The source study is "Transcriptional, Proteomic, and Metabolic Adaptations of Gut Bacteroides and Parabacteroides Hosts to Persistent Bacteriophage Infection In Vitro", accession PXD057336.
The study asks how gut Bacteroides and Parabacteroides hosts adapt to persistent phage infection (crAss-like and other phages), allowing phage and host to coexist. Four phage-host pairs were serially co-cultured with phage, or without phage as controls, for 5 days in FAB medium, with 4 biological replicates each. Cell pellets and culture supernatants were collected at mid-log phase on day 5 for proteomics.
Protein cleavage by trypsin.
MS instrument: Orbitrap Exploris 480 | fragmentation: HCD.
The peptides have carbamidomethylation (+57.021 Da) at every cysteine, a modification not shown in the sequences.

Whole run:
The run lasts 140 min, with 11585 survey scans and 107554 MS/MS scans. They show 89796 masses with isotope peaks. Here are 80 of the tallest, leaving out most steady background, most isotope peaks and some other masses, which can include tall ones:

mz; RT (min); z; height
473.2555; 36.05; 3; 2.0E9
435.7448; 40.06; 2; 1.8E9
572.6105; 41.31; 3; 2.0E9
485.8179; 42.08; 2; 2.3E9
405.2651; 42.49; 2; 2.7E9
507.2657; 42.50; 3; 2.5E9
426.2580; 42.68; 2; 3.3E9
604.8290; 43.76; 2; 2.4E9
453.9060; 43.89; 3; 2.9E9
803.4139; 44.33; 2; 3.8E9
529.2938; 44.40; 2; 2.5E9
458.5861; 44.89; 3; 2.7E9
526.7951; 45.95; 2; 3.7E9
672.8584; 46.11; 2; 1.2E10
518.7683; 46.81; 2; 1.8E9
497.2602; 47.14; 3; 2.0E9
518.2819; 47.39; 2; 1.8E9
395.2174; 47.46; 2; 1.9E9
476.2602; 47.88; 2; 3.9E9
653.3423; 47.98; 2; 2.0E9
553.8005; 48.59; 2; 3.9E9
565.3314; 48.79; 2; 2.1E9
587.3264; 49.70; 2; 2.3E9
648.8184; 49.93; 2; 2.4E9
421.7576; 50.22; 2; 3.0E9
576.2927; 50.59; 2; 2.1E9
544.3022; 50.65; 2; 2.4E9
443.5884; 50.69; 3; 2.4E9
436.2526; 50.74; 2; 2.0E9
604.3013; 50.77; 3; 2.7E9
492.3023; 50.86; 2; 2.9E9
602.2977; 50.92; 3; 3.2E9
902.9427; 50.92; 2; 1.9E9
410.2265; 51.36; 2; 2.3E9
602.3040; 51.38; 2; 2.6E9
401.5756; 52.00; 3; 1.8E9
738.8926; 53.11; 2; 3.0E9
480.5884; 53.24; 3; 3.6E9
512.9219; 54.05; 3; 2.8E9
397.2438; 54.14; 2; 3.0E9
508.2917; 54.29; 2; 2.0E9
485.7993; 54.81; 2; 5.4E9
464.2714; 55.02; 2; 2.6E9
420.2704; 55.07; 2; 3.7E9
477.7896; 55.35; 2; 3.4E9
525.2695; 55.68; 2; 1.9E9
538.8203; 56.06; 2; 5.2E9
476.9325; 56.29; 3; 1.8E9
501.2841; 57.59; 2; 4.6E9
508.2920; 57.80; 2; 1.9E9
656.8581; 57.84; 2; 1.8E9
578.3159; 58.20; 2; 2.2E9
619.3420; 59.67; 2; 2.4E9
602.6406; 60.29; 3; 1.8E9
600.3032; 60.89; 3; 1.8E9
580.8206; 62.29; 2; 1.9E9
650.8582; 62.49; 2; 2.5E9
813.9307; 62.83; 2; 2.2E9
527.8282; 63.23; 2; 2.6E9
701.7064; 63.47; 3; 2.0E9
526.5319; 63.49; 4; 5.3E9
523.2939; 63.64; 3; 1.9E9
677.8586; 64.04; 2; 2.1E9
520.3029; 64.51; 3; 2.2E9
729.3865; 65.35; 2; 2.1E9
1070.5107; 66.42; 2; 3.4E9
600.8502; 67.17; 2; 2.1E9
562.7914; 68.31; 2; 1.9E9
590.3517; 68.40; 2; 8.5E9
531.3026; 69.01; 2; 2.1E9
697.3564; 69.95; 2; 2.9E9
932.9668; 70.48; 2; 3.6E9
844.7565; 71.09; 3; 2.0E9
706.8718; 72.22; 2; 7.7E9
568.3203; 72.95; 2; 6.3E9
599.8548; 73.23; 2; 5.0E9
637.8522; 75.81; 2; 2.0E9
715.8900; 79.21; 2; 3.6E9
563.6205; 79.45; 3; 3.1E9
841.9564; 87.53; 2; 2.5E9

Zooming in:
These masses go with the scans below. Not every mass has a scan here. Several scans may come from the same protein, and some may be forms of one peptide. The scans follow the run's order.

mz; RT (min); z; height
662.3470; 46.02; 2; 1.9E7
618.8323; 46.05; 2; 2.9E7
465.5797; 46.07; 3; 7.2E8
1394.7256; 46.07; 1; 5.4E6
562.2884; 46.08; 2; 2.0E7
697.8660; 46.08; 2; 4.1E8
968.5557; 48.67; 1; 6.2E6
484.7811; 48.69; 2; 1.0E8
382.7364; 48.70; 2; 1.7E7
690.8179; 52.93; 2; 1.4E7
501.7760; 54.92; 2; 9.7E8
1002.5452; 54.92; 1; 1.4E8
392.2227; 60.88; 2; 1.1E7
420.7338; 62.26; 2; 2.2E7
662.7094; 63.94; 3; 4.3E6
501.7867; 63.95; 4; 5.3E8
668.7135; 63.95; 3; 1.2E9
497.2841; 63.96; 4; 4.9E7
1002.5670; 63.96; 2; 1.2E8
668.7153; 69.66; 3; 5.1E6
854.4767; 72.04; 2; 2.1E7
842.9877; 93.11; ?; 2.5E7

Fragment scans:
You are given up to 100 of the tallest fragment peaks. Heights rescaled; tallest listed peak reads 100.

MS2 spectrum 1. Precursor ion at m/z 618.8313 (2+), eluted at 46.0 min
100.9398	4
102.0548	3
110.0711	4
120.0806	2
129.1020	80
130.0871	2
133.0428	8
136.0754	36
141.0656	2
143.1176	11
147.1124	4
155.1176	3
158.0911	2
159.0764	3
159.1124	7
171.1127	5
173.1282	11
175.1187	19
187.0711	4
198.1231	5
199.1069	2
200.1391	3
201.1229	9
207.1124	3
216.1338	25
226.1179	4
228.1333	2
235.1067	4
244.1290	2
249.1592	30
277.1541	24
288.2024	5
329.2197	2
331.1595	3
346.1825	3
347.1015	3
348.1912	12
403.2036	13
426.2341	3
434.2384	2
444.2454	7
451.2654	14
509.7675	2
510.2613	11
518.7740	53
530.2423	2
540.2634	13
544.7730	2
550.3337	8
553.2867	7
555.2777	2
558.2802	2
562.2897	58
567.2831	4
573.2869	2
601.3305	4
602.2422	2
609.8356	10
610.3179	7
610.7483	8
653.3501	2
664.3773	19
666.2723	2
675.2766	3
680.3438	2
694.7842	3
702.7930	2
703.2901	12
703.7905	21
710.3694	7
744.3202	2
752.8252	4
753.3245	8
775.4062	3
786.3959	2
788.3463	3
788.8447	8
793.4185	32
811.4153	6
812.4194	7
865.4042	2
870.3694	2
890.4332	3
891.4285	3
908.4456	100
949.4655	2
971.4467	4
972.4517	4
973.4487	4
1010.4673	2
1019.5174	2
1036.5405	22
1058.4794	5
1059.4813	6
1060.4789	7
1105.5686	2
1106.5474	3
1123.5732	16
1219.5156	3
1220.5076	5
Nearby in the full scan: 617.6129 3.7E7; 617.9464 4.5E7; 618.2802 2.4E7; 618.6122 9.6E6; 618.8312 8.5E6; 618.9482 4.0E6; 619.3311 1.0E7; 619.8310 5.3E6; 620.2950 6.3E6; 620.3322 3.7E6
Assignments: y1 +R = 175.1187 | y2 +L = 288.2024 | y3 +Y = 451.2654 | y4 +V = 550.3337 | y5 +N = 664.3773 | y6 +E = 793.4185 | y7 +D = 908.4456 | y8 +K = 1036.5405 | y8^2 = 518.7740 | y9 +S = 1123.5732 | y9^2 = 562.2897 | b2 +LS = 201.1229 | b3 +K = 329.2197 | b4 +D = 444.2454 | b5 +E = 573.2869 | b7 +NV = 786.3959 | b8 +Y = 949.4655 | y1-NH3 = 158.0911 | y3-NH3 = 434.2384 | y6-H2O = 775.4062 | y7-H2O = 890.4332 | y8-NH3 = 1019.5174 | y8-H2O^2 = 509.7675 | y8-NH3^2 = 510.2613 | y9-H2O = 1105.5686 | y9-NH3 = 1106.5474 | y9-H2O^2 = 553.2867 | b4-H2O = 426.2341 | b5-H2O = 555.2777 | a2 = 173.1282 | precursor-NH3^2 = 610.3179 | internal SK-H2O = 198.1231 | internal SK = 216.1338 | internal KD = 244.1290 | internal YL-CO = 249.1592 | internal YL = 277.1541 | internal SKD = 331.1595 | E immonium = 102.0548 | Y immonium = 136.0754
Shortlist: {"LSKDENVYLR": "firm, 99%"}
From: DNA-binding protein HU (DW712_02110, A0A139LSN2, Bacteroides intestinalis)

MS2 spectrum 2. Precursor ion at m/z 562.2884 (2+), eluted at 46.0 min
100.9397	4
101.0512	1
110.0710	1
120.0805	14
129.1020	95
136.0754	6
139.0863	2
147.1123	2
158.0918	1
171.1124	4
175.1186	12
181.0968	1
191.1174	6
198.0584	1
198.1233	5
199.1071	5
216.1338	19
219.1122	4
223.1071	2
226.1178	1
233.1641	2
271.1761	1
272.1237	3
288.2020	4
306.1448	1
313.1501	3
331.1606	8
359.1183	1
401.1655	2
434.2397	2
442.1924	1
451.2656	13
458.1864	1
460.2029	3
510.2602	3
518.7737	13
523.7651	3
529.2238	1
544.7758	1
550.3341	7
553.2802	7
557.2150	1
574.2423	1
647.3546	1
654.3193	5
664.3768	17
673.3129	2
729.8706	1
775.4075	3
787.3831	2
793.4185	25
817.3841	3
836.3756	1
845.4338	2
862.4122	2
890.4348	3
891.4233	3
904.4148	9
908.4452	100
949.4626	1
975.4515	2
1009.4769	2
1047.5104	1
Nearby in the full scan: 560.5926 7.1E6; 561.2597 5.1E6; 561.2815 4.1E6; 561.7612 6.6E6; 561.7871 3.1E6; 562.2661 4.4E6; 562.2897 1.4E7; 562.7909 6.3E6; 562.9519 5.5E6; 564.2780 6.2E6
Against scan 1, this peptide measures about 113.09 Da lighter. The peaks in common include scan 1's y1, y2, y3, y4, y5, y6, y7 and y8^2. Moved by the same mass: that scan's b3 to 216.1338 (b2 here), b4 to 331.1606 (b3 here), b5 to 460.2029 (b4 here), b7 to 673.3129 (b6 here), b8 to 836.3756 (b7 here).
Assignments: y1 +R = 175.1186 | y2 +L = 288.2020 | y3 +Y = 451.2656 | y4 +V = 550.3341 | y5 +N = 664.3768 | y6 +E = 793.4185 | y7 +D = 908.4452 | y8^2 +K = 518.7737 | b2 +SK = 216.1338 | b3 +D = 331.1606 | b4 +E = 460.2029 | b5 +N = 574.2423 | b6 +V = 673.3129 | b7 +Y = 836.3756 | b8 +L = 949.4626 | y1-NH3 = 158.0918 | y2-NH3 = 271.1761 | y3-NH3 = 434.2397 | y5-NH3 = 647.3546 | y6-H2O = 775.4075 | y7-H2O = 890.4348 | y7-NH3 = 891.4233 | y8-NH3^2 = 510.2602 | b2-H2O = 198.1233 | b2-NH3 = 199.1071 | b3-H2O = 313.1501 | b4-H2O = 442.1924 | b5-NH3 = 557.2150 | precursor-H2O^2 = 553.2802 | internal DEN = 359.1183 | internal DENV = 458.1864 | Y immonium = 136.0754
Shortlist: {"SKDENVYLR": "firm, 99%"}
From: DNA-binding protein HU (DW712_02110, A0A139LSN2, Bacteroides intestinalis)

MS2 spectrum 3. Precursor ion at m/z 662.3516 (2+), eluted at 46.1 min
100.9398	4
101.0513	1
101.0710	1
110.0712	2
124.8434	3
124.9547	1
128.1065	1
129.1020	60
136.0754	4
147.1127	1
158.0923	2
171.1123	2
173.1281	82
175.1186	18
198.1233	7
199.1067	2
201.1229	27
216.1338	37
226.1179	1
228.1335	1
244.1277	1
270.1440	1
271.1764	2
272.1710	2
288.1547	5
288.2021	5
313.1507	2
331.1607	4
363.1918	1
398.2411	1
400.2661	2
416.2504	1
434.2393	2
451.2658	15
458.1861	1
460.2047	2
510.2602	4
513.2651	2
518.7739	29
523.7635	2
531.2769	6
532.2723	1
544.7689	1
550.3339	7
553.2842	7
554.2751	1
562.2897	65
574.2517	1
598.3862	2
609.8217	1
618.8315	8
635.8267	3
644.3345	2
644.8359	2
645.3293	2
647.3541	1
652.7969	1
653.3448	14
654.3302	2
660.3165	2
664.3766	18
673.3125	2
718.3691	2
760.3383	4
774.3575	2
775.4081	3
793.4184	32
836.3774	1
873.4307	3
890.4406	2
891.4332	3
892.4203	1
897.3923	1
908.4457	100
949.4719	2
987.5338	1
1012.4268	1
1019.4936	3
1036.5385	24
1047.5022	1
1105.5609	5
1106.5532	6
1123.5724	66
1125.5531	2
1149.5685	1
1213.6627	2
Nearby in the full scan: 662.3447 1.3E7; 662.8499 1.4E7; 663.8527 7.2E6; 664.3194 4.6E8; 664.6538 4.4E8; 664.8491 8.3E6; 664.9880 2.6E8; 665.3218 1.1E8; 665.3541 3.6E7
Compared with scan 1, the neutral mass is about 87.04 Da heavier. The two peak together, so the shorter may have broken off the longer in the ion source. Recurring here: scan 1's y4, y5, y6, y7, y8, y8^2, y9 and y9^2. Shifted by that mass: that scan's b3 to 416.2504 (b4 here), b4 to 531.2769 (b5 here), b5 to 660.3165 (b6 here), b7 to 873.4307 (b8 here).
Assignments: y1 +R = 175.1186 | y2 +L = 288.2021 | y3 +Y = 451.2658 | y4 +V = 550.3339 | y5 +N = 664.3766 | y6 +E = 793.4184 | y7 +D = 908.4457 | y8 +K = 1036.5385 | y8^2 = 518.7739 | y9 +S = 1123.5724 | y9^2 = 562.2897 | y10^2 +L = 618.8315 | b2 +SL = 201.1229 | b3 +S = 288.1547 | b4 +K = 416.2504 | b5 +D = 531.2769 | b6 +E = 660.3165 | b7 +N = 774.3575 | b8 +V = 873.4307 | b10 +YL = 1149.5685 | y1-NH3 = 158.0923 | y2-NH3 = 271.1764 | y3-NH3 = 434.2393 | y5-NH3 = 647.3541 | y6-H2O = 775.4081 | y7-H2O = 890.4406 | y8-NH3^2 = 510.2602 | y9-H2O = 1105.5609 | y9-NH3 = 1106.5532 | y9-H2O^2 = 553.2842 | y10-H2O^2 = 609.8217 | b3-H2O = 270.1440 | b4-H2O = 398.2411 | b5-H2O = 513.2651 | a2 = 173.1281 | precursor-H2O^2 = 653.3448 | internal SK-H2O = 198.1233 | internal SK = 216.1338 | internal KD = 244.1277 | internal SKD-H2O = 313.1507 | internal SKD = 331.1607 | internal DENV = 458.1861 | internal SKDE = 460.2047 | Y immonium = 136.0754
Shortlist: {"SLSKDENVYLR": "firm, 99%"}
From: DNA-binding protein HU (DW712_02110, A0A139LSN2, Bacteroides intestinalis)

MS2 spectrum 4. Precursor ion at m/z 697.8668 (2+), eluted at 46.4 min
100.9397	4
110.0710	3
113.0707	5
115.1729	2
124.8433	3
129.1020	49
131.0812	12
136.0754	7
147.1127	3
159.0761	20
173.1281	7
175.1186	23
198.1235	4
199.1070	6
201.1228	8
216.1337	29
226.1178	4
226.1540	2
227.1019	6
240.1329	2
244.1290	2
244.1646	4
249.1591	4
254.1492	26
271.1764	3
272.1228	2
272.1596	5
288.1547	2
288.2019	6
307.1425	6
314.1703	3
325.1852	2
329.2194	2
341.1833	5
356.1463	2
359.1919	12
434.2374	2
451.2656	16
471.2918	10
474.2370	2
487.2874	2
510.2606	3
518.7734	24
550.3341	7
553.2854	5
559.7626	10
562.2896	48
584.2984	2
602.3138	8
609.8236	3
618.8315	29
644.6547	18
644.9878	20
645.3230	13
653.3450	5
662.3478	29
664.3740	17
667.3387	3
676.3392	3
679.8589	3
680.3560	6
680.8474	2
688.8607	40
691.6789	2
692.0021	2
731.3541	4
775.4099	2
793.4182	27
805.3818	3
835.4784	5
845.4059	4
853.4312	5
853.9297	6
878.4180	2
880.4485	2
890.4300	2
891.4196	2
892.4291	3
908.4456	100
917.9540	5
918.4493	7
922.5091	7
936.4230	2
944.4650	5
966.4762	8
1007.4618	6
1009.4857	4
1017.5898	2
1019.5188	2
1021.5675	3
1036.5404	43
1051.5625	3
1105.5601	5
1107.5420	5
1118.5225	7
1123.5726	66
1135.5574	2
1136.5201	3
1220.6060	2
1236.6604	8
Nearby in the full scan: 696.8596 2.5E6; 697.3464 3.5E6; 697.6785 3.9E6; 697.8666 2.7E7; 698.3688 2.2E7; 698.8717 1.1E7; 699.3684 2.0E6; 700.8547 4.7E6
Against scan 3, the neutral mass is about 71.03 Da heavier. Shared peaks include scan 3's y5, y6, y7, y8, y8^2, y9, y9^2 and y10^2. Shifted by that mass: scan 3's b2 to 272.1596 (b3 here), b3 to 359.1919 (b4 here), b4 to 487.2874 (b5 here), b5 to 602.3138 (b6 here), b6 to 731.3541 (b7 here).
Assignments: y1 +R = 175.1186 | y2 +L = 288.2019 | y3 +Y = 451.2656 | y4 +V = 550.3341 | y5 +N = 664.3740 | y6 +E = 793.4182 | y7 +D = 908.4456 | y8 +K = 1036.5404 | y8^2 = 518.7734 | y9 +S = 1123.5726 | y9^2 = 562.2896 | y10 +L = 1236.6604 | y10^2 = 618.8315 | y11^2 +S = 662.3478 | b2 +AS = 159.0761 | b3 +L = 272.1596 | b4 +S = 359.1919 | b5 +K = 487.2874 | b6 +D = 602.3138 | b7 +E = 731.3541 | b8 +N = 845.4059 | b9 +V = 944.4650 | b11 +YL = 1220.6060 | y2-NH3 = 271.1764 | y3-NH3 = 434.2374 | y6-H2O = 775.4099 | y7-H2O = 890.4300 | y7-NH3 = 891.4196 | y8-NH3 = 1019.5188 | y8-NH3^2 = 510.2606 | y9-H2O = 1105.5601 | y9-H2O^2 = 553.2854 | y10-H2O^2 = 609.8236 | y11-H2O^2 = 653.3450 | b3-H2O = 254.1492 | b4-H2O = 341.1833 | b6-H2O = 584.2984 | a2 = 131.0812 | a3 = 244.1646 | precursor-H2O^2 = 688.8607 | internal SL-CO = 173.1281 | internal SK-H2O = 198.1235 | internal SL = 201.1228 | internal SK = 216.1337 | internal KD = 244.1290 | internal SLS = 288.1547 | internal LSK = 329.2194 | Y immonium = 136.0754
Shortlist: {"ASLSKDENVYLR": "firm, 99%"}
From: DNA-binding protein HU (DW712_02110, A0A139LSN2, Bacteroides intestinalis)

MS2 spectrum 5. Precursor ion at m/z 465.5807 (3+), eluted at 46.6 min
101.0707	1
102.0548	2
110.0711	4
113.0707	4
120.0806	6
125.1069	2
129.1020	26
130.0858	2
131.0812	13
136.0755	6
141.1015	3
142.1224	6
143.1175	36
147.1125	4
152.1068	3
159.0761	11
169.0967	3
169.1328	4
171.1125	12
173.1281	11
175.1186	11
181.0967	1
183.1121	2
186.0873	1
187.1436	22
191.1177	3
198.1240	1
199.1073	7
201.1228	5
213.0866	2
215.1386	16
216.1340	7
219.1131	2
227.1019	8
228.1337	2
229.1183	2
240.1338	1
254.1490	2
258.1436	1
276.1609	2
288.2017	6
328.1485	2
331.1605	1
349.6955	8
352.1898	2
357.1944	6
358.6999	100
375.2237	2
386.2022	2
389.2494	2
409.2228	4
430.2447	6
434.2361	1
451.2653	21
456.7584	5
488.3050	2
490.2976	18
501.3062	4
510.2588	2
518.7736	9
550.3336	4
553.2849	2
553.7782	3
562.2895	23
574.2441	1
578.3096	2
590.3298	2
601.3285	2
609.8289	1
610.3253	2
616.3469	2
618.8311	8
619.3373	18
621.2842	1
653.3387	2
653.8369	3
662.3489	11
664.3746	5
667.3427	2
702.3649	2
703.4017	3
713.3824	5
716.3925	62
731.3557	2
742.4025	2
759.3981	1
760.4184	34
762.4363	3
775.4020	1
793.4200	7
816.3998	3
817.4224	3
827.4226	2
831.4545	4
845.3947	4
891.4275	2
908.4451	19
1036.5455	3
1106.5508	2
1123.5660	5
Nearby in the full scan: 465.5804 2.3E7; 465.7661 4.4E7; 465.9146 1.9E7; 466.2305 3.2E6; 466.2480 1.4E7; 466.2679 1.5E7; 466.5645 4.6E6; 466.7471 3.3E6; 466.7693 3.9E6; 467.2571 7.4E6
Same neutral mass as scan 4, in a different charge state and at about the same time. Shared peaks include that scan's y6, y7, y8, y8^2, y9, y9^2, y10^2 and y11^2.
Assignments: y1 +R = 175.1186 | y2 +L = 288.2017 | y3 +Y = 451.2653 | y4 +V = 550.3336 | y5 +N = 664.3746 | y6 +E = 793.4200 | y7 +D = 908.4451 | y8 +K = 1036.5455 | y8^2 = 518.7736 | y9 +S = 1123.5660 | y9^2 = 562.2895 | y10^2 +L = 618.8311 | y11^2 +S = 662.3489 | b2 +AS = 159.0761 | b7 = 731.3557 | b8 +N = 845.3947 | y3-NH3 = 434.2361 | y6-H2O = 775.4020 | y8-NH3^2 = 510.2588 | y9-NH3 = 1106.5508 | y9-H2O^2 = 553.2849 | y9-NH3^2 = 553.7782 | y10-H2O^2 = 609.8289 | y11-H2O^2 = 653.3387 | y11-NH3^2 = 653.8369 | b3-H2O = 254.1490 | a2 = 131.0812 | internal SKD = 331.1605 | E immonium = 102.0548 | Y immonium = 136.0755 | y10-H2O^2 M+1 = 610.3253
Shortlist: {"ASLSKDENVYLR": "firm, 99%"}
From: DNA-binding protein HU (DW712_02110, A0A139LSN2, Bacteroides intestinalis)

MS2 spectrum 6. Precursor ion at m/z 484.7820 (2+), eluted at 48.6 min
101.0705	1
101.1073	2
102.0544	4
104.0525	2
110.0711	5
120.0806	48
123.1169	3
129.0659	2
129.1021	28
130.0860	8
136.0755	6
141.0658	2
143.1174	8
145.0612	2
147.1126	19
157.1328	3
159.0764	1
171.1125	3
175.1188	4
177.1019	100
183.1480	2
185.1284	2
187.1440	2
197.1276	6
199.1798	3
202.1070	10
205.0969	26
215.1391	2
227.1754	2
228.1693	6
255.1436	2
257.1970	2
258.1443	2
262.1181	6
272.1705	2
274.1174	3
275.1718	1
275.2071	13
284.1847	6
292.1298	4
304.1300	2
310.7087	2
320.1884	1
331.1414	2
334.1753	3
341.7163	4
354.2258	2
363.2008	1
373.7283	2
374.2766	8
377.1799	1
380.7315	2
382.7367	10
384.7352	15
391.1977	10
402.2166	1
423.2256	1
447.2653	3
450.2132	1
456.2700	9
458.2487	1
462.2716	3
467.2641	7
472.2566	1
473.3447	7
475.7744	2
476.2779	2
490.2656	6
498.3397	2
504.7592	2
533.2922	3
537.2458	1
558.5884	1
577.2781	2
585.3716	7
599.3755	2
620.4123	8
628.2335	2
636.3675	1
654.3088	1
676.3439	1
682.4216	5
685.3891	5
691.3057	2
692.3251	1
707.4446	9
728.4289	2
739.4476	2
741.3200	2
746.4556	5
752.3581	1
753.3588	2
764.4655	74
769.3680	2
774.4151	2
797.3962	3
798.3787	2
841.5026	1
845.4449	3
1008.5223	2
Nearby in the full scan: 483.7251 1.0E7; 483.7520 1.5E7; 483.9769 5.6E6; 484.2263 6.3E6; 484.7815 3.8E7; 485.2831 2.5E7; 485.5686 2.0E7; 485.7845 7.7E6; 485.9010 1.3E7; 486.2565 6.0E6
Assignments: y1 +K = 147.1126 | y2 +K = 275.2071 | y3 +V = 374.2766 | y4 +V = 473.3447 | y5 +F = 620.4123 | y5^2 = 310.7087 | y6 +S = 707.4446 | y6^2 = 354.2258 | y7 +G = 764.4655 | y7^2 = 382.7367 | y8^2 +F = 456.2700 | b2 +GF = 205.0969 | b3 +G = 262.1181 | y1-H2O = 129.1021 | y1-NH3 = 130.0860 | y2-H2O = 257.1970 | y7-H2O = 746.4556 | y7-H2O^2 = 373.7283 | y8-H2O^2 = 447.2653 | b4-H2O = 331.1414 | b6-H2O = 577.2781 | b7-H2O = 676.3439 | a2 = 177.1019 | precursor-H2O^2 = 475.7744 | internal GS = 145.0612 | internal VK = 228.1693 | internal FGS-H2O = 274.1174 | internal FGS = 292.1298 | internal SFV = 334.1753 | internal GSFV = 391.1977 | K immonium = 101.1073 | F immonium = 120.0806 | precursor-H2O^2 M+1 = 476.2779
Shortlist: {"GFGSFVVKK": "firm, 99%"}
From: DNA-binding protein HU (DW712_02110, A0A139LSN2, Bacteroides intestinalis)
Likely co-fragmented peptide: KHNFNAGPSILPR (3+, m/z 484.27): y1 = 175.1188 | y2 = 272.1705 | y4 = 498.3397 | y5 = 585.3716 | y6 = 682.4216 | y7 = 739.4476 | b7 = 769.3680

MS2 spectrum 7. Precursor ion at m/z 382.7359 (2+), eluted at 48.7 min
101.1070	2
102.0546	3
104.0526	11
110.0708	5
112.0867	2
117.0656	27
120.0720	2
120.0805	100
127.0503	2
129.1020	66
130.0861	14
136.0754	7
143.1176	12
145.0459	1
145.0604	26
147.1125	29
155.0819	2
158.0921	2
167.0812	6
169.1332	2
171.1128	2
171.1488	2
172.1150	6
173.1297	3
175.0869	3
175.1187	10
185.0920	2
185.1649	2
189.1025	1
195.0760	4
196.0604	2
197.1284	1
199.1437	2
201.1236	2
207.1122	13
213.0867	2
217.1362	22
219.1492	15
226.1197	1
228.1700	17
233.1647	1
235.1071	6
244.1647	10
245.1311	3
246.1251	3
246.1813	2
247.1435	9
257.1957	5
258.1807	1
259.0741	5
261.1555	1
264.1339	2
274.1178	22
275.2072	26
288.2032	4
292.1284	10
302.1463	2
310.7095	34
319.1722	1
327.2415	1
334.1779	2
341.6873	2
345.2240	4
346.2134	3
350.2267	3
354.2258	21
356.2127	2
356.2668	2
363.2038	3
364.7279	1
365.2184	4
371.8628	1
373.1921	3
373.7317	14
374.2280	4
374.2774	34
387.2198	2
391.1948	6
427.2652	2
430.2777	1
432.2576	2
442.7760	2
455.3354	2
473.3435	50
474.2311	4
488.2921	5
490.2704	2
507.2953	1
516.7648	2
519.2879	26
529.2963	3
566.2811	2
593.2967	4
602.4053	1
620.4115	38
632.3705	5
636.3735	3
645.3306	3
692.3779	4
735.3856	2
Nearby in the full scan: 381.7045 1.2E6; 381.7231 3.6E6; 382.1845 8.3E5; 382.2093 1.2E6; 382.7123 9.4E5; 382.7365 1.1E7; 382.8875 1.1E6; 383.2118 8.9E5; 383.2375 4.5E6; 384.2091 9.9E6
Against scan 6, the neutral mass is about 204.09 Da lighter. The two peak together, so the shorter may have broken off the longer in the ion source. Recurring here: that scan's y1, y2, y3, y4, y5, y5^2 and y6^2.
Assignments: y1 +K = 147.1125 | y2 +K = 275.2072 | y3 +V = 374.2774 | y4 +V = 473.3435 | y5 +F = 620.4115 | y5^2 = 310.7095 | y6^2 +S = 354.2258 | b2 +GS = 145.0604 | b3 +F = 292.1284 | b4 +V = 391.1948 | b5 +V = 490.2704 | y1-H2O = 129.1020 | y1-NH3 = 130.0861 | y2-H2O = 257.1957 | y2-NH3 = 258.1807 | y3-H2O = 356.2668 | y4-H2O = 455.3354 | y6-H2O^2 = 345.2240 | b2-H2O = 127.0503 | b3-H2O = 274.1178 | a2 = 117.0656 | a3 = 264.1339 | a4 = 363.2038 | precursor-H2O^2 = 373.7317 | internal VV-CO = 171.1488 | internal VV = 199.1437 | internal SF-CO = 207.1122 | internal FV-CO = 219.1492 | internal VK = 228.1700 | internal SF = 235.1071 | internal FV = 247.1435 | internal SFV = 334.1779 | internal FVV = 346.2134 | K immonium = 101.1070 | F immonium = 120.0805
Shortlist: {"GSFVVKK": "firm, 99%"}
From: DNA-binding protein HU (DW712_02110, A0A139LSN2, Bacteroides intestinalis)

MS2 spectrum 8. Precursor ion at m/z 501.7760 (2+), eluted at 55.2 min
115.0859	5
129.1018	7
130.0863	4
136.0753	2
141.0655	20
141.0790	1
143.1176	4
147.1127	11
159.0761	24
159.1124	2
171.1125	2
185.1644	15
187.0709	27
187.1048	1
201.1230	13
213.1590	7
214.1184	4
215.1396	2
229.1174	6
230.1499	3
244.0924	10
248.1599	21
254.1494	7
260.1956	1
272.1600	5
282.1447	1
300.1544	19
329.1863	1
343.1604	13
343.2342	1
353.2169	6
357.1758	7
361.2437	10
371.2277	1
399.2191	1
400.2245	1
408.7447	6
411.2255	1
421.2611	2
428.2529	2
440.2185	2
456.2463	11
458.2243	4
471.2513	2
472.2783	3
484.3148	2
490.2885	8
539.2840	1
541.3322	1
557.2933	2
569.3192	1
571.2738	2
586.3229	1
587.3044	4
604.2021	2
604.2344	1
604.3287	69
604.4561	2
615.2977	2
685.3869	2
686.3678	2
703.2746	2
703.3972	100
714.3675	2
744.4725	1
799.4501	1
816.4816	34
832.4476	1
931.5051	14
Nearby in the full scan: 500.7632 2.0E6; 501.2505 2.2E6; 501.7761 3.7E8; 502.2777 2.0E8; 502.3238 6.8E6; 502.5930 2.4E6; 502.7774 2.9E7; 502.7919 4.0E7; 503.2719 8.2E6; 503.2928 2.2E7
Assignments: y1 +K = 147.1127 | y2 +T = 248.1599 | y3 +I = 361.2437 | y4 +E = 490.2885 | y5 +N = 604.3287 | y6 +V = 703.3972 | y7 +I = 816.4816 | y7^2 = 408.7447 | y8 +D = 931.5051 | b2 +AD = 187.0709 | b3 +I = 300.1544 | b4 +V = 399.2191 | y1-H2O = 129.1018 | y1-NH3 = 130.0863 | y2-H2O = 230.1499 | y3-H2O = 343.2342 | y4-H2O = 472.2783 | y5-H2O = 586.3229 | y5-NH3 = 587.3044 | y6-H2O = 685.3869 | y6-NH3 = 686.3678 | y7-NH3 = 799.4501 | b3-H2O = 282.1447 | a2 = 159.0761 | a3 = 272.1600 | a4 = 371.2277 | internal IV-CO = 185.1644 | internal DI-CO = 201.1230 | internal IV = 213.1590 | internal VN = 214.1184 | internal IT = 215.1396 | internal DI = 229.1174 | internal NE = 244.0924 | internal VNE = 343.1604 | internal NEI = 357.1758 | internal IVNE = 456.2463 | internal NEIT = 458.2243
Shortlist: {"ADIVNEITK": "firm, 99%"}
From: DNA-binding protein HU (DW712_02110, A0A139LSN2, Bacteroides intestinalis)

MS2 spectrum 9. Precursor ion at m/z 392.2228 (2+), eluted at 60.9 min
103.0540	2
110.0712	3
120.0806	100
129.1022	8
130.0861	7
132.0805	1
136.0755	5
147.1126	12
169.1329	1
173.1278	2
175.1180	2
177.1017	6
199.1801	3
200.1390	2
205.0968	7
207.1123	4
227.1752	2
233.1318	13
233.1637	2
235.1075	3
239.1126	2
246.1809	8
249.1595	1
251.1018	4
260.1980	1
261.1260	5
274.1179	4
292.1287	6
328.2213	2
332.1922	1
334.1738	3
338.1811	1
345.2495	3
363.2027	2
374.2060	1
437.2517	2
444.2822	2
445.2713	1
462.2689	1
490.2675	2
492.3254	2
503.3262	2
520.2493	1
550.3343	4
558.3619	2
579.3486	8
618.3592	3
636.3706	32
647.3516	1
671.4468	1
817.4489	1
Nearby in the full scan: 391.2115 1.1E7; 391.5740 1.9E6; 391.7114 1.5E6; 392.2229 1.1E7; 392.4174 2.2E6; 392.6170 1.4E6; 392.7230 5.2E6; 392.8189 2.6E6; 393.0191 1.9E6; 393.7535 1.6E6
Assignments: y1 +K = 147.1126 | y2 +V = 246.1809 | y3 +V = 345.2495 | y5 +SF = 579.3486 | y6 +G = 636.3706 | b2 +FG = 205.0968 | b3 +S = 292.1287 | y1-H2O = 129.1022 | y1-NH3 = 130.0861 | y3-NH3 = 328.2213 | y6-H2O = 618.3592 | b3-H2O = 274.1179 | b5-H2O = 520.2493 | a2 = 177.1017 | internal SF-CO = 207.1123 | internal SF = 235.1075 | internal SFV = 334.1738 | F immonium = 120.0806
Shortlist: {"FGSFVVK": "firm, 99%"}
From: DNA-binding protein HU (DW712_02110, A0A139LSN2, Bacteroides intestinalis)

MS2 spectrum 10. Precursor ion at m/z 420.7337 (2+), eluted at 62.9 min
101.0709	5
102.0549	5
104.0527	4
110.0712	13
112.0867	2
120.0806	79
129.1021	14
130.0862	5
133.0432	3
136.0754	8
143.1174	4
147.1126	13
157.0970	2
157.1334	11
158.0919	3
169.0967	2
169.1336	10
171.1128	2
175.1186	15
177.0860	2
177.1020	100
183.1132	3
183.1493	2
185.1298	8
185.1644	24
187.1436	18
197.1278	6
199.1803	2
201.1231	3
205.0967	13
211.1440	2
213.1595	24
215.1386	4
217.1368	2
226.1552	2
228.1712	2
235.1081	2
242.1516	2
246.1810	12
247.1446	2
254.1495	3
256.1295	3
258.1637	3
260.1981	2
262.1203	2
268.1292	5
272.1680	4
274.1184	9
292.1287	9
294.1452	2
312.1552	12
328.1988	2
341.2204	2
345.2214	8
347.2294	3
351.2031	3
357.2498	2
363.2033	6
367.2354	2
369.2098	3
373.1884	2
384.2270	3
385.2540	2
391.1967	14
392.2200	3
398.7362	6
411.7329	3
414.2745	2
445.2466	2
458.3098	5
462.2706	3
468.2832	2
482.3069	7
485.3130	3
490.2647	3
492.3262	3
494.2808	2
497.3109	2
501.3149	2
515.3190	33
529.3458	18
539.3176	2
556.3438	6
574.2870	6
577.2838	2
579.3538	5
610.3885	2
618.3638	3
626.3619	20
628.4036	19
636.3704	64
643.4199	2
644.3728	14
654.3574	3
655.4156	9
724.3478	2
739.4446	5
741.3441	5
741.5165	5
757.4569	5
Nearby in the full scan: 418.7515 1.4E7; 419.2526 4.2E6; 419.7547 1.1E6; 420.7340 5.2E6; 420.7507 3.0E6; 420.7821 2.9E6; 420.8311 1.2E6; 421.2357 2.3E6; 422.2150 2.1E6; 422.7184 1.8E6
Compared with scan 9, this peptide measures about 57.02 Da heavier. The peaks in common include that scan's y1, y2, y5 and y6. Moved by the same mass: that scan's b2 to 262.1203 (b3 here).
Assignments: y1 +K = 147.1126 | y2 +V = 246.1810 | y4 +FV = 492.3262 | y5 +S = 579.3538 | y6 +G = 636.3704 | y7^2 +F = 392.2200 | b2 +GF = 205.0967 | b3 +G = 262.1203 | y1-H2O = 129.1021 | y1-NH3 = 130.0862 | y2-H2O = 228.1712 | y6-H2O = 618.3638 | b6-H2O = 577.2838 | a2 = 177.1020 | precursor-H2O^2 = 411.7329 | internal FGS-H2O = 274.1184 | internal FGS = 292.1287 | internal GSFV = 391.1967 | F immonium = 120.0806
Shortlist: {"GFGSFVVK": "firm, 99%"}
From: DNA-binding protein HU (DW712_02110, A0A139LSN2, Bacteroides intestinalis)

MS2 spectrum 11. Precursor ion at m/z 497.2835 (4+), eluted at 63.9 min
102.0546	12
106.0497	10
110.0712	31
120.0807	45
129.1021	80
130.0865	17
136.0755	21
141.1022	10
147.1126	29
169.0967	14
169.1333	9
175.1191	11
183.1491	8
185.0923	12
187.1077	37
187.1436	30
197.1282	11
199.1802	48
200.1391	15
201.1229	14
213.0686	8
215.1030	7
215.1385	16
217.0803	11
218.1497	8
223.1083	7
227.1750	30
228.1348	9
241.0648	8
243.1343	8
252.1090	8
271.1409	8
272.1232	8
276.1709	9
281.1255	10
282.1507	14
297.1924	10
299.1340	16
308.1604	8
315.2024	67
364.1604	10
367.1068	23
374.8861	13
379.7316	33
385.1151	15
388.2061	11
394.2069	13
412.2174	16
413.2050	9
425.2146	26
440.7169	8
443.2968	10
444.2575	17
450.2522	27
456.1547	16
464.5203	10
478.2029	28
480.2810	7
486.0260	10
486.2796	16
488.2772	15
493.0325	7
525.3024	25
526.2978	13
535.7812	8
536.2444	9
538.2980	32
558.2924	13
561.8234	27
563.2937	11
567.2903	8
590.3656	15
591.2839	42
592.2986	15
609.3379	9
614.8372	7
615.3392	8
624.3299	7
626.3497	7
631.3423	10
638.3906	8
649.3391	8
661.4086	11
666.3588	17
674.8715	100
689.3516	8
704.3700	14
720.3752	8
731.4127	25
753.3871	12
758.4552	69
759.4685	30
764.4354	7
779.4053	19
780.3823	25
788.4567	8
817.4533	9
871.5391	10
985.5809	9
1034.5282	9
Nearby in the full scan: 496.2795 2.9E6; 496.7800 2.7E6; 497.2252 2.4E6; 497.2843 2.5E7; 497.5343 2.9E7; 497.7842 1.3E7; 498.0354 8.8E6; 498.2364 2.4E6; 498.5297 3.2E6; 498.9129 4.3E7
Assignments: y1 +K = 147.1126 | y2 +A = 218.1497 | y3 +P = 315.2024 | y4 +K = 443.2968 | y5 +F = 590.3656 | y6 +A = 661.4086 | y7 +P = 758.4552 | y7^2 = 379.7316 | y8 +I = 871.5391 | y9 +N = 985.5809 | y10^2 +H = 561.8234 | y10^3 = 374.8861 | y11^2 +E = 626.3497 | y12^2 +P = 674.8715 | y12^3 = 450.2522 | y13^2 +I = 731.4127 | b3 +NT[Dehydrated]T = 299.1340 | b4 +I = 412.2174 | b5 +I = 525.3024 | b6 +I = 638.3906 | b10^2 = 558.2924 | b11^2 +I = 614.8372 | y1-H2O = 129.1021 | y1-NH3 = 130.0865 | y2-H2O = 200.1391 | y2-NH3 = 201.1229 | y3-H2O = 297.1924 | y12-NH3^2 = 666.3588 | b3-H2O = 281.1255 | b4-H2O = 394.2069 | a3 = 271.1409 | precursor-NH3^4 = 493.0325 | internal PA-CO = 141.1022 | internal PA = 169.0967 | internal T[Dehydrated]T = 185.0923 | internal TI-CO = 187.1436 | internal TI-H2O = 197.1282 | internal II-CO = 199.1802 | internal TI = 215.1385 | internal II = 227.1750 | internal NI = 228.1348 | internal HN = 252.1090 | internal FK = 276.1709 | internal PEH = 364.1604 | internal PAFK = 444.2575 | internal PEHN = 478.2029 | internal PEHNI = 591.2839 | E immonium = 102.0546 | H immonium = 110.0712 | F immonium = 120.0807 | b11^2 M+1 = 615.3392
Shortlist: {"NT[Dehydrated]TIIIPEHNIPAFKPAK": "tentative, 45%", "NTT[Dehydrated]IIIPEHNIPAFKPAK": "tentative, 45%"}
Too few site-determining ions to place the modification firmly.
From: DNA-binding protein HU (DW712_02110, A0A139LSN2, Bacteroides intestinalis)

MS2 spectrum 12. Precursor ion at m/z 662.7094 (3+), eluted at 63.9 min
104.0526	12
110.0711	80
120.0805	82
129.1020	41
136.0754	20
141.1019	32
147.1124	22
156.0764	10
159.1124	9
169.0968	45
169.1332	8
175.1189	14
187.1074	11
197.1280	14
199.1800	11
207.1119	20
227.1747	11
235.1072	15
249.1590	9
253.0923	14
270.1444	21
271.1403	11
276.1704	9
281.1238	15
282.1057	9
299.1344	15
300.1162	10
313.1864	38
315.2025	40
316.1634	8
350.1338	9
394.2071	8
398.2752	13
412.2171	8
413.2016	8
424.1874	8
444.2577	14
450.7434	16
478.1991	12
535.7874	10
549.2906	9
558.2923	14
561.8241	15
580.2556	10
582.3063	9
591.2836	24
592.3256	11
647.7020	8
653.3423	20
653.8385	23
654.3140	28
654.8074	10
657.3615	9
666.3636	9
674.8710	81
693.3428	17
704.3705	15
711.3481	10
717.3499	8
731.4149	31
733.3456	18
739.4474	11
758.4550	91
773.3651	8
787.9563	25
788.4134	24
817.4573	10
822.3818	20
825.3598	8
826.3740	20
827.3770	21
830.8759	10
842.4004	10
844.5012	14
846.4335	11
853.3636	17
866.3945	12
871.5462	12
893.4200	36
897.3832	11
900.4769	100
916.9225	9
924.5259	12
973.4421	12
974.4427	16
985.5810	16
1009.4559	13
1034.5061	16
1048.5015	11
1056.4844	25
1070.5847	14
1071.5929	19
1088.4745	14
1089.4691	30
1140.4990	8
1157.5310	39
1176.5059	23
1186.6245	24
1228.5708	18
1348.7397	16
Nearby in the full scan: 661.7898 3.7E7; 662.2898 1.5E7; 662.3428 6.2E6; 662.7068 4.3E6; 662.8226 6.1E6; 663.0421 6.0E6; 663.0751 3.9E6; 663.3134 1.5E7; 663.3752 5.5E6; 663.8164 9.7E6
Assignments: y1 +K = 147.1124 | y3 +PA = 315.2025 | y7 = 758.4550 | y8 +I = 871.5462 | y9 +N = 985.5810 | y10^2 +H = 561.8241 | y12 +PE = 1348.7397 | y12^2 = 674.8710 | y13^2 +I = 731.4149 | y14^2 +I = 787.9563 | y15^2 +I = 844.5012 | b3 +NT[Dehydrated]T = 299.1344 | b4 +I = 412.2171 | b10^2 = 558.2923 | y1-H2O = 129.1020 | y12-NH3^2 = 666.3636 | b3-H2O = 281.1238 | b3-NH3 = 282.1057 | b4-H2O = 394.2071 | b10-H2O^2 = 549.2906 | a3 = 271.1403 | internal PAF = 316.1634 | internal PAFK = 444.2577 | internal PEHNI = 591.2836 | H immonium = 110.0711 | F immonium = 120.0805
Shortlist: {"NT[Dehydrated]TIIIPEHNIPAFKPAK": "tentative, 45%", "NTT[Dehydrated]IIIPEHNIPAFKPAK": "tentative, 45%"}
Too few site-determining ions to place the modification firmly.
From: DNA-binding protein HU (DW712_02110, A0A139LSN2, Bacteroides intestinalis)

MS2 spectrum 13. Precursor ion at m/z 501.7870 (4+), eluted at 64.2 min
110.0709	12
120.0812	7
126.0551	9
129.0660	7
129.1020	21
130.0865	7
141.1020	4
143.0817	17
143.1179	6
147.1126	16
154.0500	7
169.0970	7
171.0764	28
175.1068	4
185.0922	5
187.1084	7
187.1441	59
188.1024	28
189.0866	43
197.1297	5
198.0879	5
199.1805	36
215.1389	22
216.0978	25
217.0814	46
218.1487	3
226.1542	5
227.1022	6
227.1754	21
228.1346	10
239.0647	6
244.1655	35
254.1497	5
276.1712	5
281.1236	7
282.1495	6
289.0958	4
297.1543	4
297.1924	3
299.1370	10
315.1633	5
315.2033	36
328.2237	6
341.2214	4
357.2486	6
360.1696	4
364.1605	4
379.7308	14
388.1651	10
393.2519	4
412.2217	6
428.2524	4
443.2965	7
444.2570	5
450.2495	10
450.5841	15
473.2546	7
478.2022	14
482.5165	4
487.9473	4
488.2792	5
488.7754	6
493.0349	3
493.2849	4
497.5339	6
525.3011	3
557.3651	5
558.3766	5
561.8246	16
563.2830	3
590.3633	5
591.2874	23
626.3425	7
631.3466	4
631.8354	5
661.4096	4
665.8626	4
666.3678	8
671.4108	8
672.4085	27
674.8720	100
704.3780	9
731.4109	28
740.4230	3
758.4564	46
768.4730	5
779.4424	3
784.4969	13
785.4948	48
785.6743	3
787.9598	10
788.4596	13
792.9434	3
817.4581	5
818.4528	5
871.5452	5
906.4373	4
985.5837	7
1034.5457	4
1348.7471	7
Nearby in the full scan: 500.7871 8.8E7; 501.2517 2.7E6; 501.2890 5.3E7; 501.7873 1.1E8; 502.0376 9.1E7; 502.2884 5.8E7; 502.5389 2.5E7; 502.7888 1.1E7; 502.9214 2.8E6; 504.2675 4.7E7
Assignments: y1 +K = 147.1126 | y2 +A = 218.1487 | y3 +P = 315.2033 | y4 +K = 443.2965 | y5 +F = 590.3633 | y6 +A = 661.4096 | y7 +P = 758.4564 | y7^2 = 379.7308 | y8 +I = 871.5452 | y9 +N = 985.5837 | y10^2 +H = 561.8246 | y11^2 +E = 626.3425 | y12 +P = 1348.7471 | y12^2 = 674.8720 | y12^3 = 450.2495 | y13^2 +I = 731.4109 | y13^3 = 487.9473 | y14^2 +I = 787.9598 | b2 +NT = 216.0978 | y1-H2O = 129.1020 | y1-NH3 = 130.0865 | y3-H2O = 297.1924 | y12-H2O^2 = 665.8626 | y12-NH3^2 = 666.3678 | y14-NH3^2 = 779.4424 | b2-H2O = 198.0879 | b3-H2O = 299.1370 | b4-H2O = 412.2217 | b5-H2O = 525.3011 | a2 = 188.1024 | precursor-NH3^4 = 497.5339 | internal TII = 328.2237 | internal PEH = 364.1605 | internal PAFK = 444.2570 | internal PEHN = 478.2022 | internal PEHNI = 591.2874 | H immonium = 110.0709 | F immonium = 120.0812 | y12^3 M+1 = 450.5841 | y13^3 M+1 = 488.2792 | y14^2 M+1 = 788.4596
Shortlist: {"NTTIIIPEHNIPAFKPAK": "firm, 99%"}
From: DNA-binding protein HU (DW712_02110, A0A139LSN2, Bacteroides intestinalis)
Likely co-fragmented peptide: SELNSLLPK (2+, m/z 500.79): b2 = 217.0814 | y2 = 244.1655 | y3 = 357.2486 | y5 = 557.3651 | y6 = 671.4108 | y7 = 784.4969

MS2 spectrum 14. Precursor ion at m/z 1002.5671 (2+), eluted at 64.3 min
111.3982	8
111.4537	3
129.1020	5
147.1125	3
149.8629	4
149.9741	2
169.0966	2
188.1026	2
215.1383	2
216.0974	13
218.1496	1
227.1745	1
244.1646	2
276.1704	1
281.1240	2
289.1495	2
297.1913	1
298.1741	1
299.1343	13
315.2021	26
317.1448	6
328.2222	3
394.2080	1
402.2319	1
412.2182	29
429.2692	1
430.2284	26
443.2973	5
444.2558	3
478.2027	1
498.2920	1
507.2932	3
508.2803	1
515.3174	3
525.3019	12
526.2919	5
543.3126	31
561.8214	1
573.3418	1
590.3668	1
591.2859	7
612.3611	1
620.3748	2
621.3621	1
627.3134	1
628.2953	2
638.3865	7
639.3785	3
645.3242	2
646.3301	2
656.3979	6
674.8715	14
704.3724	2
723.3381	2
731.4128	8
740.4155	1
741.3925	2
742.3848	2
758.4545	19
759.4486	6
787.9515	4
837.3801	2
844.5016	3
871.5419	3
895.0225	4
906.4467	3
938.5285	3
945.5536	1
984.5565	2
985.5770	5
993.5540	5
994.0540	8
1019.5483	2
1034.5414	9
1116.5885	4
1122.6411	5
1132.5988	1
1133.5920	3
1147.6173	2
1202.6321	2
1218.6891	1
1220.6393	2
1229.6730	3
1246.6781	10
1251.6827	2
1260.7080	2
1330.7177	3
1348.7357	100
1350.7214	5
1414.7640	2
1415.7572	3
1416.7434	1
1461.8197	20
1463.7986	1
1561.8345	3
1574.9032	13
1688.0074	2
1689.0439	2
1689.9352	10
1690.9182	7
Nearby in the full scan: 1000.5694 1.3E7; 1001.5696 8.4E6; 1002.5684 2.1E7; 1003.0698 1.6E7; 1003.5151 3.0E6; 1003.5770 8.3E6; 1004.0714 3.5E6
The same neutral mass as scan 13, in a different charge state and at about the same time. Recurring here: that scan's y7, y8, y9, y10^2, y12, y12^2, y13^2 and y14^2.
Assignments: y1 +K = 147.1125 | y2 +A = 218.1496 | y3 +P = 315.2021 | y4 +K = 443.2973 | y5 +F = 590.3668 | y7 +PA = 758.4545 | y8 +I = 871.5419 | y9 +N = 985.5770 | y10 +H = 1122.6411 | y10^2 = 561.8214 | y11 +E = 1251.6827 | y12 +P = 1348.7357 | y12^2 = 674.8715 | y13 +I = 1461.8197 | y13^2 = 731.4128 | y14 +I = 1574.9032 | y14^2 = 787.9515 | y15^2 +I = 844.5016 | y16^2 +T = 895.0225 | y17^2 +T = 945.5536 | b2 +NT = 216.0974 | b3 +T = 317.1448 | b4 +I = 430.2284 | b5 +I = 543.3126 | b6 +I = 656.3979 | b9 +PEH = 1019.5483 | b10 +N = 1133.5920 | b11 +I = 1246.6781 | b13 +PA = 1414.7640 | b14 +F = 1561.8345 | b15 +K = 1689.9352 | y1-H2O = 129.1020 | y3-H2O = 297.1913 | y3-NH3 = 298.1741 | y5-NH3 = 573.3418 | y12-H2O = 1330.7177 | b3-H2O = 299.1343 | b4-H2O = 412.2182 | b5-H2O = 525.3019 | b5-NH3 = 526.2919 | b6-H2O = 638.3865 | a2 = 188.1026 | a3 = 289.1495 | a4 = 402.2319 | a5 = 515.3174 | a11 = 1218.6891 | precursor-H2O^2 = 993.5540 | precursor-NH3^2 = 994.0540 | internal PA = 169.0966 | internal TI = 215.1383 | internal II = 227.1745 | internal FK = 276.1704 | internal TII = 328.2222 | internal TTII = 429.2692 | internal PEHN = 478.2027 | internal PEHNI = 591.2859
Shortlist: {"NTTIIIPEHNIPAFKPAK": "firm, 99%"}
From: DNA-binding protein HU (DW712_02110, A0A139LSN2, Bacteroides intestinalis)

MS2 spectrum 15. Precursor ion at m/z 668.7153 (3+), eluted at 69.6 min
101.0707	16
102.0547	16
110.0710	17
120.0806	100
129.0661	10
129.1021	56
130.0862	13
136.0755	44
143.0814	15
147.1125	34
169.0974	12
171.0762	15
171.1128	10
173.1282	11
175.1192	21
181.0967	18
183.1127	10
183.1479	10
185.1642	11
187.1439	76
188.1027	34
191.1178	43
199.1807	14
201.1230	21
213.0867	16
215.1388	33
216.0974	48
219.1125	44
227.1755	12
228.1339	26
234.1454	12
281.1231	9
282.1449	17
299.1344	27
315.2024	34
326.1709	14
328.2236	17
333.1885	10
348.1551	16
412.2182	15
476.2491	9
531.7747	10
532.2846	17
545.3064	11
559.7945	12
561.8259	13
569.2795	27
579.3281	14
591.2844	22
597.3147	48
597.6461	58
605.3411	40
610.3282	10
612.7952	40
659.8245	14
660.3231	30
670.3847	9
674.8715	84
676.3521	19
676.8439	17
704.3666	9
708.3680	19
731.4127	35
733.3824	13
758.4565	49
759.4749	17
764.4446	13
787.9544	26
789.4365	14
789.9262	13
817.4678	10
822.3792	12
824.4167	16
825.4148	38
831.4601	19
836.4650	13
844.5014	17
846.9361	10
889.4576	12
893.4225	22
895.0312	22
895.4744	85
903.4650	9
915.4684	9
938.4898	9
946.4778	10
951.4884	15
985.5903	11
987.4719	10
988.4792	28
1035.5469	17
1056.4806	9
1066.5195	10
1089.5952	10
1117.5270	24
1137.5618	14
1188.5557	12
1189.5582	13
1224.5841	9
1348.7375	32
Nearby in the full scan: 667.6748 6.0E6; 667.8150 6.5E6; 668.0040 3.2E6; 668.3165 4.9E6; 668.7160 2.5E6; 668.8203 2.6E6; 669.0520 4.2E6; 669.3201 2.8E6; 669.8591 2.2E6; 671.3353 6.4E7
Same neutral mass as scan 14, at another charge, but 5 min later. Shared peaks include scan 14's y9, y10^2, y12, y12^2, y13^2, y14^2, y15^2 and y16^2.
Assignments: y1 +K = 147.1125 | y3 +PA = 315.2024 | y7 = 758.4565 | y9 +NI = 985.5903 | y10^2 +H = 561.8259 | y12 +PE = 1348.7375 | y12^2 = 674.8715 | y13^2 +I = 731.4127 | y14^2 +I = 787.9544 | y15^2 +I = 844.5014 | y16^2 +T = 895.0312 | b2 +NT = 216.0974 | y1-H2O = 129.1021 | y1-NH3 = 130.0862 | y2-NH3 = 201.1230 | b3-H2O = 299.1344 | b4-H2O = 412.2182 | b15-H2O^2 = 836.4650 | a2 = 188.1027 | internal TII = 328.2236 | internal PEHNI = 591.2844 | E immonium = 102.0547 | H immonium = 110.0710 | F immonium = 120.0806
Shortlist: {"NTTIIIPEHNIPAFKPAK": "firm, 99%"}
From: DNA-binding protein HU (DW712_02110, A0A139LSN2, Bacteroides intestinalis)

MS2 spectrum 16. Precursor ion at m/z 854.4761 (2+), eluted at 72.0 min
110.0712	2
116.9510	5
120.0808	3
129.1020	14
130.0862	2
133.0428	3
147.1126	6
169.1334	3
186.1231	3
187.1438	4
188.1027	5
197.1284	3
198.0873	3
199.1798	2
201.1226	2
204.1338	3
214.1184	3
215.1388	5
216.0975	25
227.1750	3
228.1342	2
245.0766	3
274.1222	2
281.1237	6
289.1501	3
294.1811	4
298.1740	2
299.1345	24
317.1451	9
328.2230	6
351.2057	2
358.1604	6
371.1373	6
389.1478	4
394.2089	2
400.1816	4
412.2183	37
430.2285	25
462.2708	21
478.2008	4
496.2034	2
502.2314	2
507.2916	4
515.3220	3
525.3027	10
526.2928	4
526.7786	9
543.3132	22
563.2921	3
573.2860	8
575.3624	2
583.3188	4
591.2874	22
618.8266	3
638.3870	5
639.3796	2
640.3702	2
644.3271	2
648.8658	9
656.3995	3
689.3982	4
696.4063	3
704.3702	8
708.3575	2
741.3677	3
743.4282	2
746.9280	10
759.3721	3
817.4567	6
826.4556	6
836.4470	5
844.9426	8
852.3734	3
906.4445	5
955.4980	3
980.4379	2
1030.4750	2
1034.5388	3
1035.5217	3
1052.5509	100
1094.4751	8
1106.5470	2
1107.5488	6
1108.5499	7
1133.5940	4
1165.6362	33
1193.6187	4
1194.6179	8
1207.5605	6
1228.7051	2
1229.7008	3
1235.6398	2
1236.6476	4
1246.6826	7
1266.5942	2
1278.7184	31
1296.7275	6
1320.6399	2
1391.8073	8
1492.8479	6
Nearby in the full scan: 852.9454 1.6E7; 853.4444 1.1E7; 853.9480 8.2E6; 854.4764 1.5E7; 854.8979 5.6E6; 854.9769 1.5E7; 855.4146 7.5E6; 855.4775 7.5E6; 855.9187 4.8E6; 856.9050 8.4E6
Relative to scan 13, this peptide measures about 296.18 Da lighter. The peaks in common include that scan's b2 and y1. Shifted by that mass, divided by the ion's charge: that scan's y5 to 294.1811 (y2 here), y7 to 462.2708 (y4 here), y9 to 689.3982 (y6 here), y12 to 1052.5509 (y9 here), y12^2 to 526.7786 (y9^2 here).
Assignments: y1 +K = 147.1126 | y2 +F = 294.1811 | y4 +PA = 462.2708 | y6 +NI = 689.3982 | y7 +H = 826.4556 | y8 +E = 955.4980 | y9 +P = 1052.5509 | y9^2 = 526.7786 | y10 +I = 1165.6362 | y10^2 = 583.3188 | y11 +I = 1278.7184 | y12 +I = 1391.8073 | y12^2 = 696.4063 | y13 +T = 1492.8479 | y13^2 = 746.9280 | b2 +NT = 216.0975 | b3 +T = 317.1451 | b4 +I = 430.2285 | b5 +I = 543.3132 | b6 +I = 656.3995 | b10 = 1133.5940 | b11 +I = 1246.6826 | y1-H2O = 129.1020 | y1-NH3 = 130.0862 | y9-H2O = 1034.5388 | y9-NH3 = 1035.5217 | b2-H2O = 198.0873 | b3-H2O = 299.1345 | b4-H2O = 412.2183 | b5-H2O = 525.3027 | b6-H2O = 638.3870 | a2 = 188.1027 | a3 = 289.1501 | a5 = 515.3220 | internal TI-CO = 187.1438 | internal TI-H2O = 197.1284 | internal II-CO = 199.1798 | internal TI = 215.1388 | internal II = 227.1750 | internal NI = 228.1342 | internal TII = 328.2230 | internal PEHN = 478.2008 | internal PEHNI = 591.2874 | H immonium = 110.0712 | F immonium = 120.0808
Shortlist: {"NTTIIIPEHNIPAFK": "firm, 99%"}
From: DNA-binding protein HU (DW712_02110, A0A139LSN2, Bacteroides intestinalis)

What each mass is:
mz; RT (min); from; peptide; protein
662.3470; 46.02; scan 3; SLSKDENVYLR; DNA-binding protein HU (A0A139LSN2)
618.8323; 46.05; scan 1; LSKDENVYLR; DNA-binding protein HU (A0A139LSN2)
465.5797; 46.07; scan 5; ASLSKDENVYLR; DNA-binding protein HU (A0A139LSN2)
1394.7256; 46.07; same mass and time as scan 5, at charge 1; ASLSKDENVYLR; DNA-binding protein HU (A0A139LSN2)
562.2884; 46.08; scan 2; SKDENVYLR; DNA-binding protein HU (A0A139LSN2)
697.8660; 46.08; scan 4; ASLSKDENVYLR; DNA-binding protein HU (A0A139LSN2)
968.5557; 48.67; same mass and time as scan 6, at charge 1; GFGSFVVKK; DNA-binding protein HU (A0A139LSN2)
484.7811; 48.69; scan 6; GFGSFVVKK; DNA-binding protein HU (A0A139LSN2)
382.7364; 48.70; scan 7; GSFVVKK; DNA-binding protein HU (A0A139LSN2)
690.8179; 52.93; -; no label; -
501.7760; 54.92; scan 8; ADIVNEITK; DNA-binding protein HU (A0A139LSN2)
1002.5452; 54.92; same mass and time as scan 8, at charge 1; ADIVNEITK; DNA-binding protein HU (A0A139LSN2)
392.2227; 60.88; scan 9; FGSFVVK; DNA-binding protein HU (A0A139LSN2)
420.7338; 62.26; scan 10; GFGSFVVK; DNA-binding protein HU (A0A139LSN2)
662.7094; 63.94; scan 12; NT[Dehydrated]TIIIPEHNIPAFKPAK (site uncertain); DNA-binding protein HU (A0A139LSN2)
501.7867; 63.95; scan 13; NTTIIIPEHNIPAFKPAK; DNA-binding protein HU (A0A139LSN2)
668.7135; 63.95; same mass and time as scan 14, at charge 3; NTTIIIPEHNIPAFKPAK; DNA-binding protein HU (A0A139LSN2)
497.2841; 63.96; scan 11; NT[Dehydrated]TIIIPEHNIPAFKPAK (site uncertain); DNA-binding protein HU (A0A139LSN2)
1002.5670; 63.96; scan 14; NTTIIIPEHNIPAFKPAK; DNA-binding protein HU (A0A139LSN2)
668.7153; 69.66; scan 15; NTTIIIPEHNIPAFKPAK; DNA-binding protein HU (A0A139LSN2)
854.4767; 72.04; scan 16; NTTIIIPEHNIPAFK; DNA-binding protein HU (A0A139LSN2)
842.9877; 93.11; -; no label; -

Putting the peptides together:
- Scans 1, 2, 3, 4, 5, 6, 7, 8, 9, 10, 11, 12, 13, 14, 15 and 16: 11 peptides of DNA-binding protein HU (DW712_02110, A0A139LSN2, Bacteroides intestinalis). These scans cover residues 4-12, 34-54 and 66-83 of its 91 residues.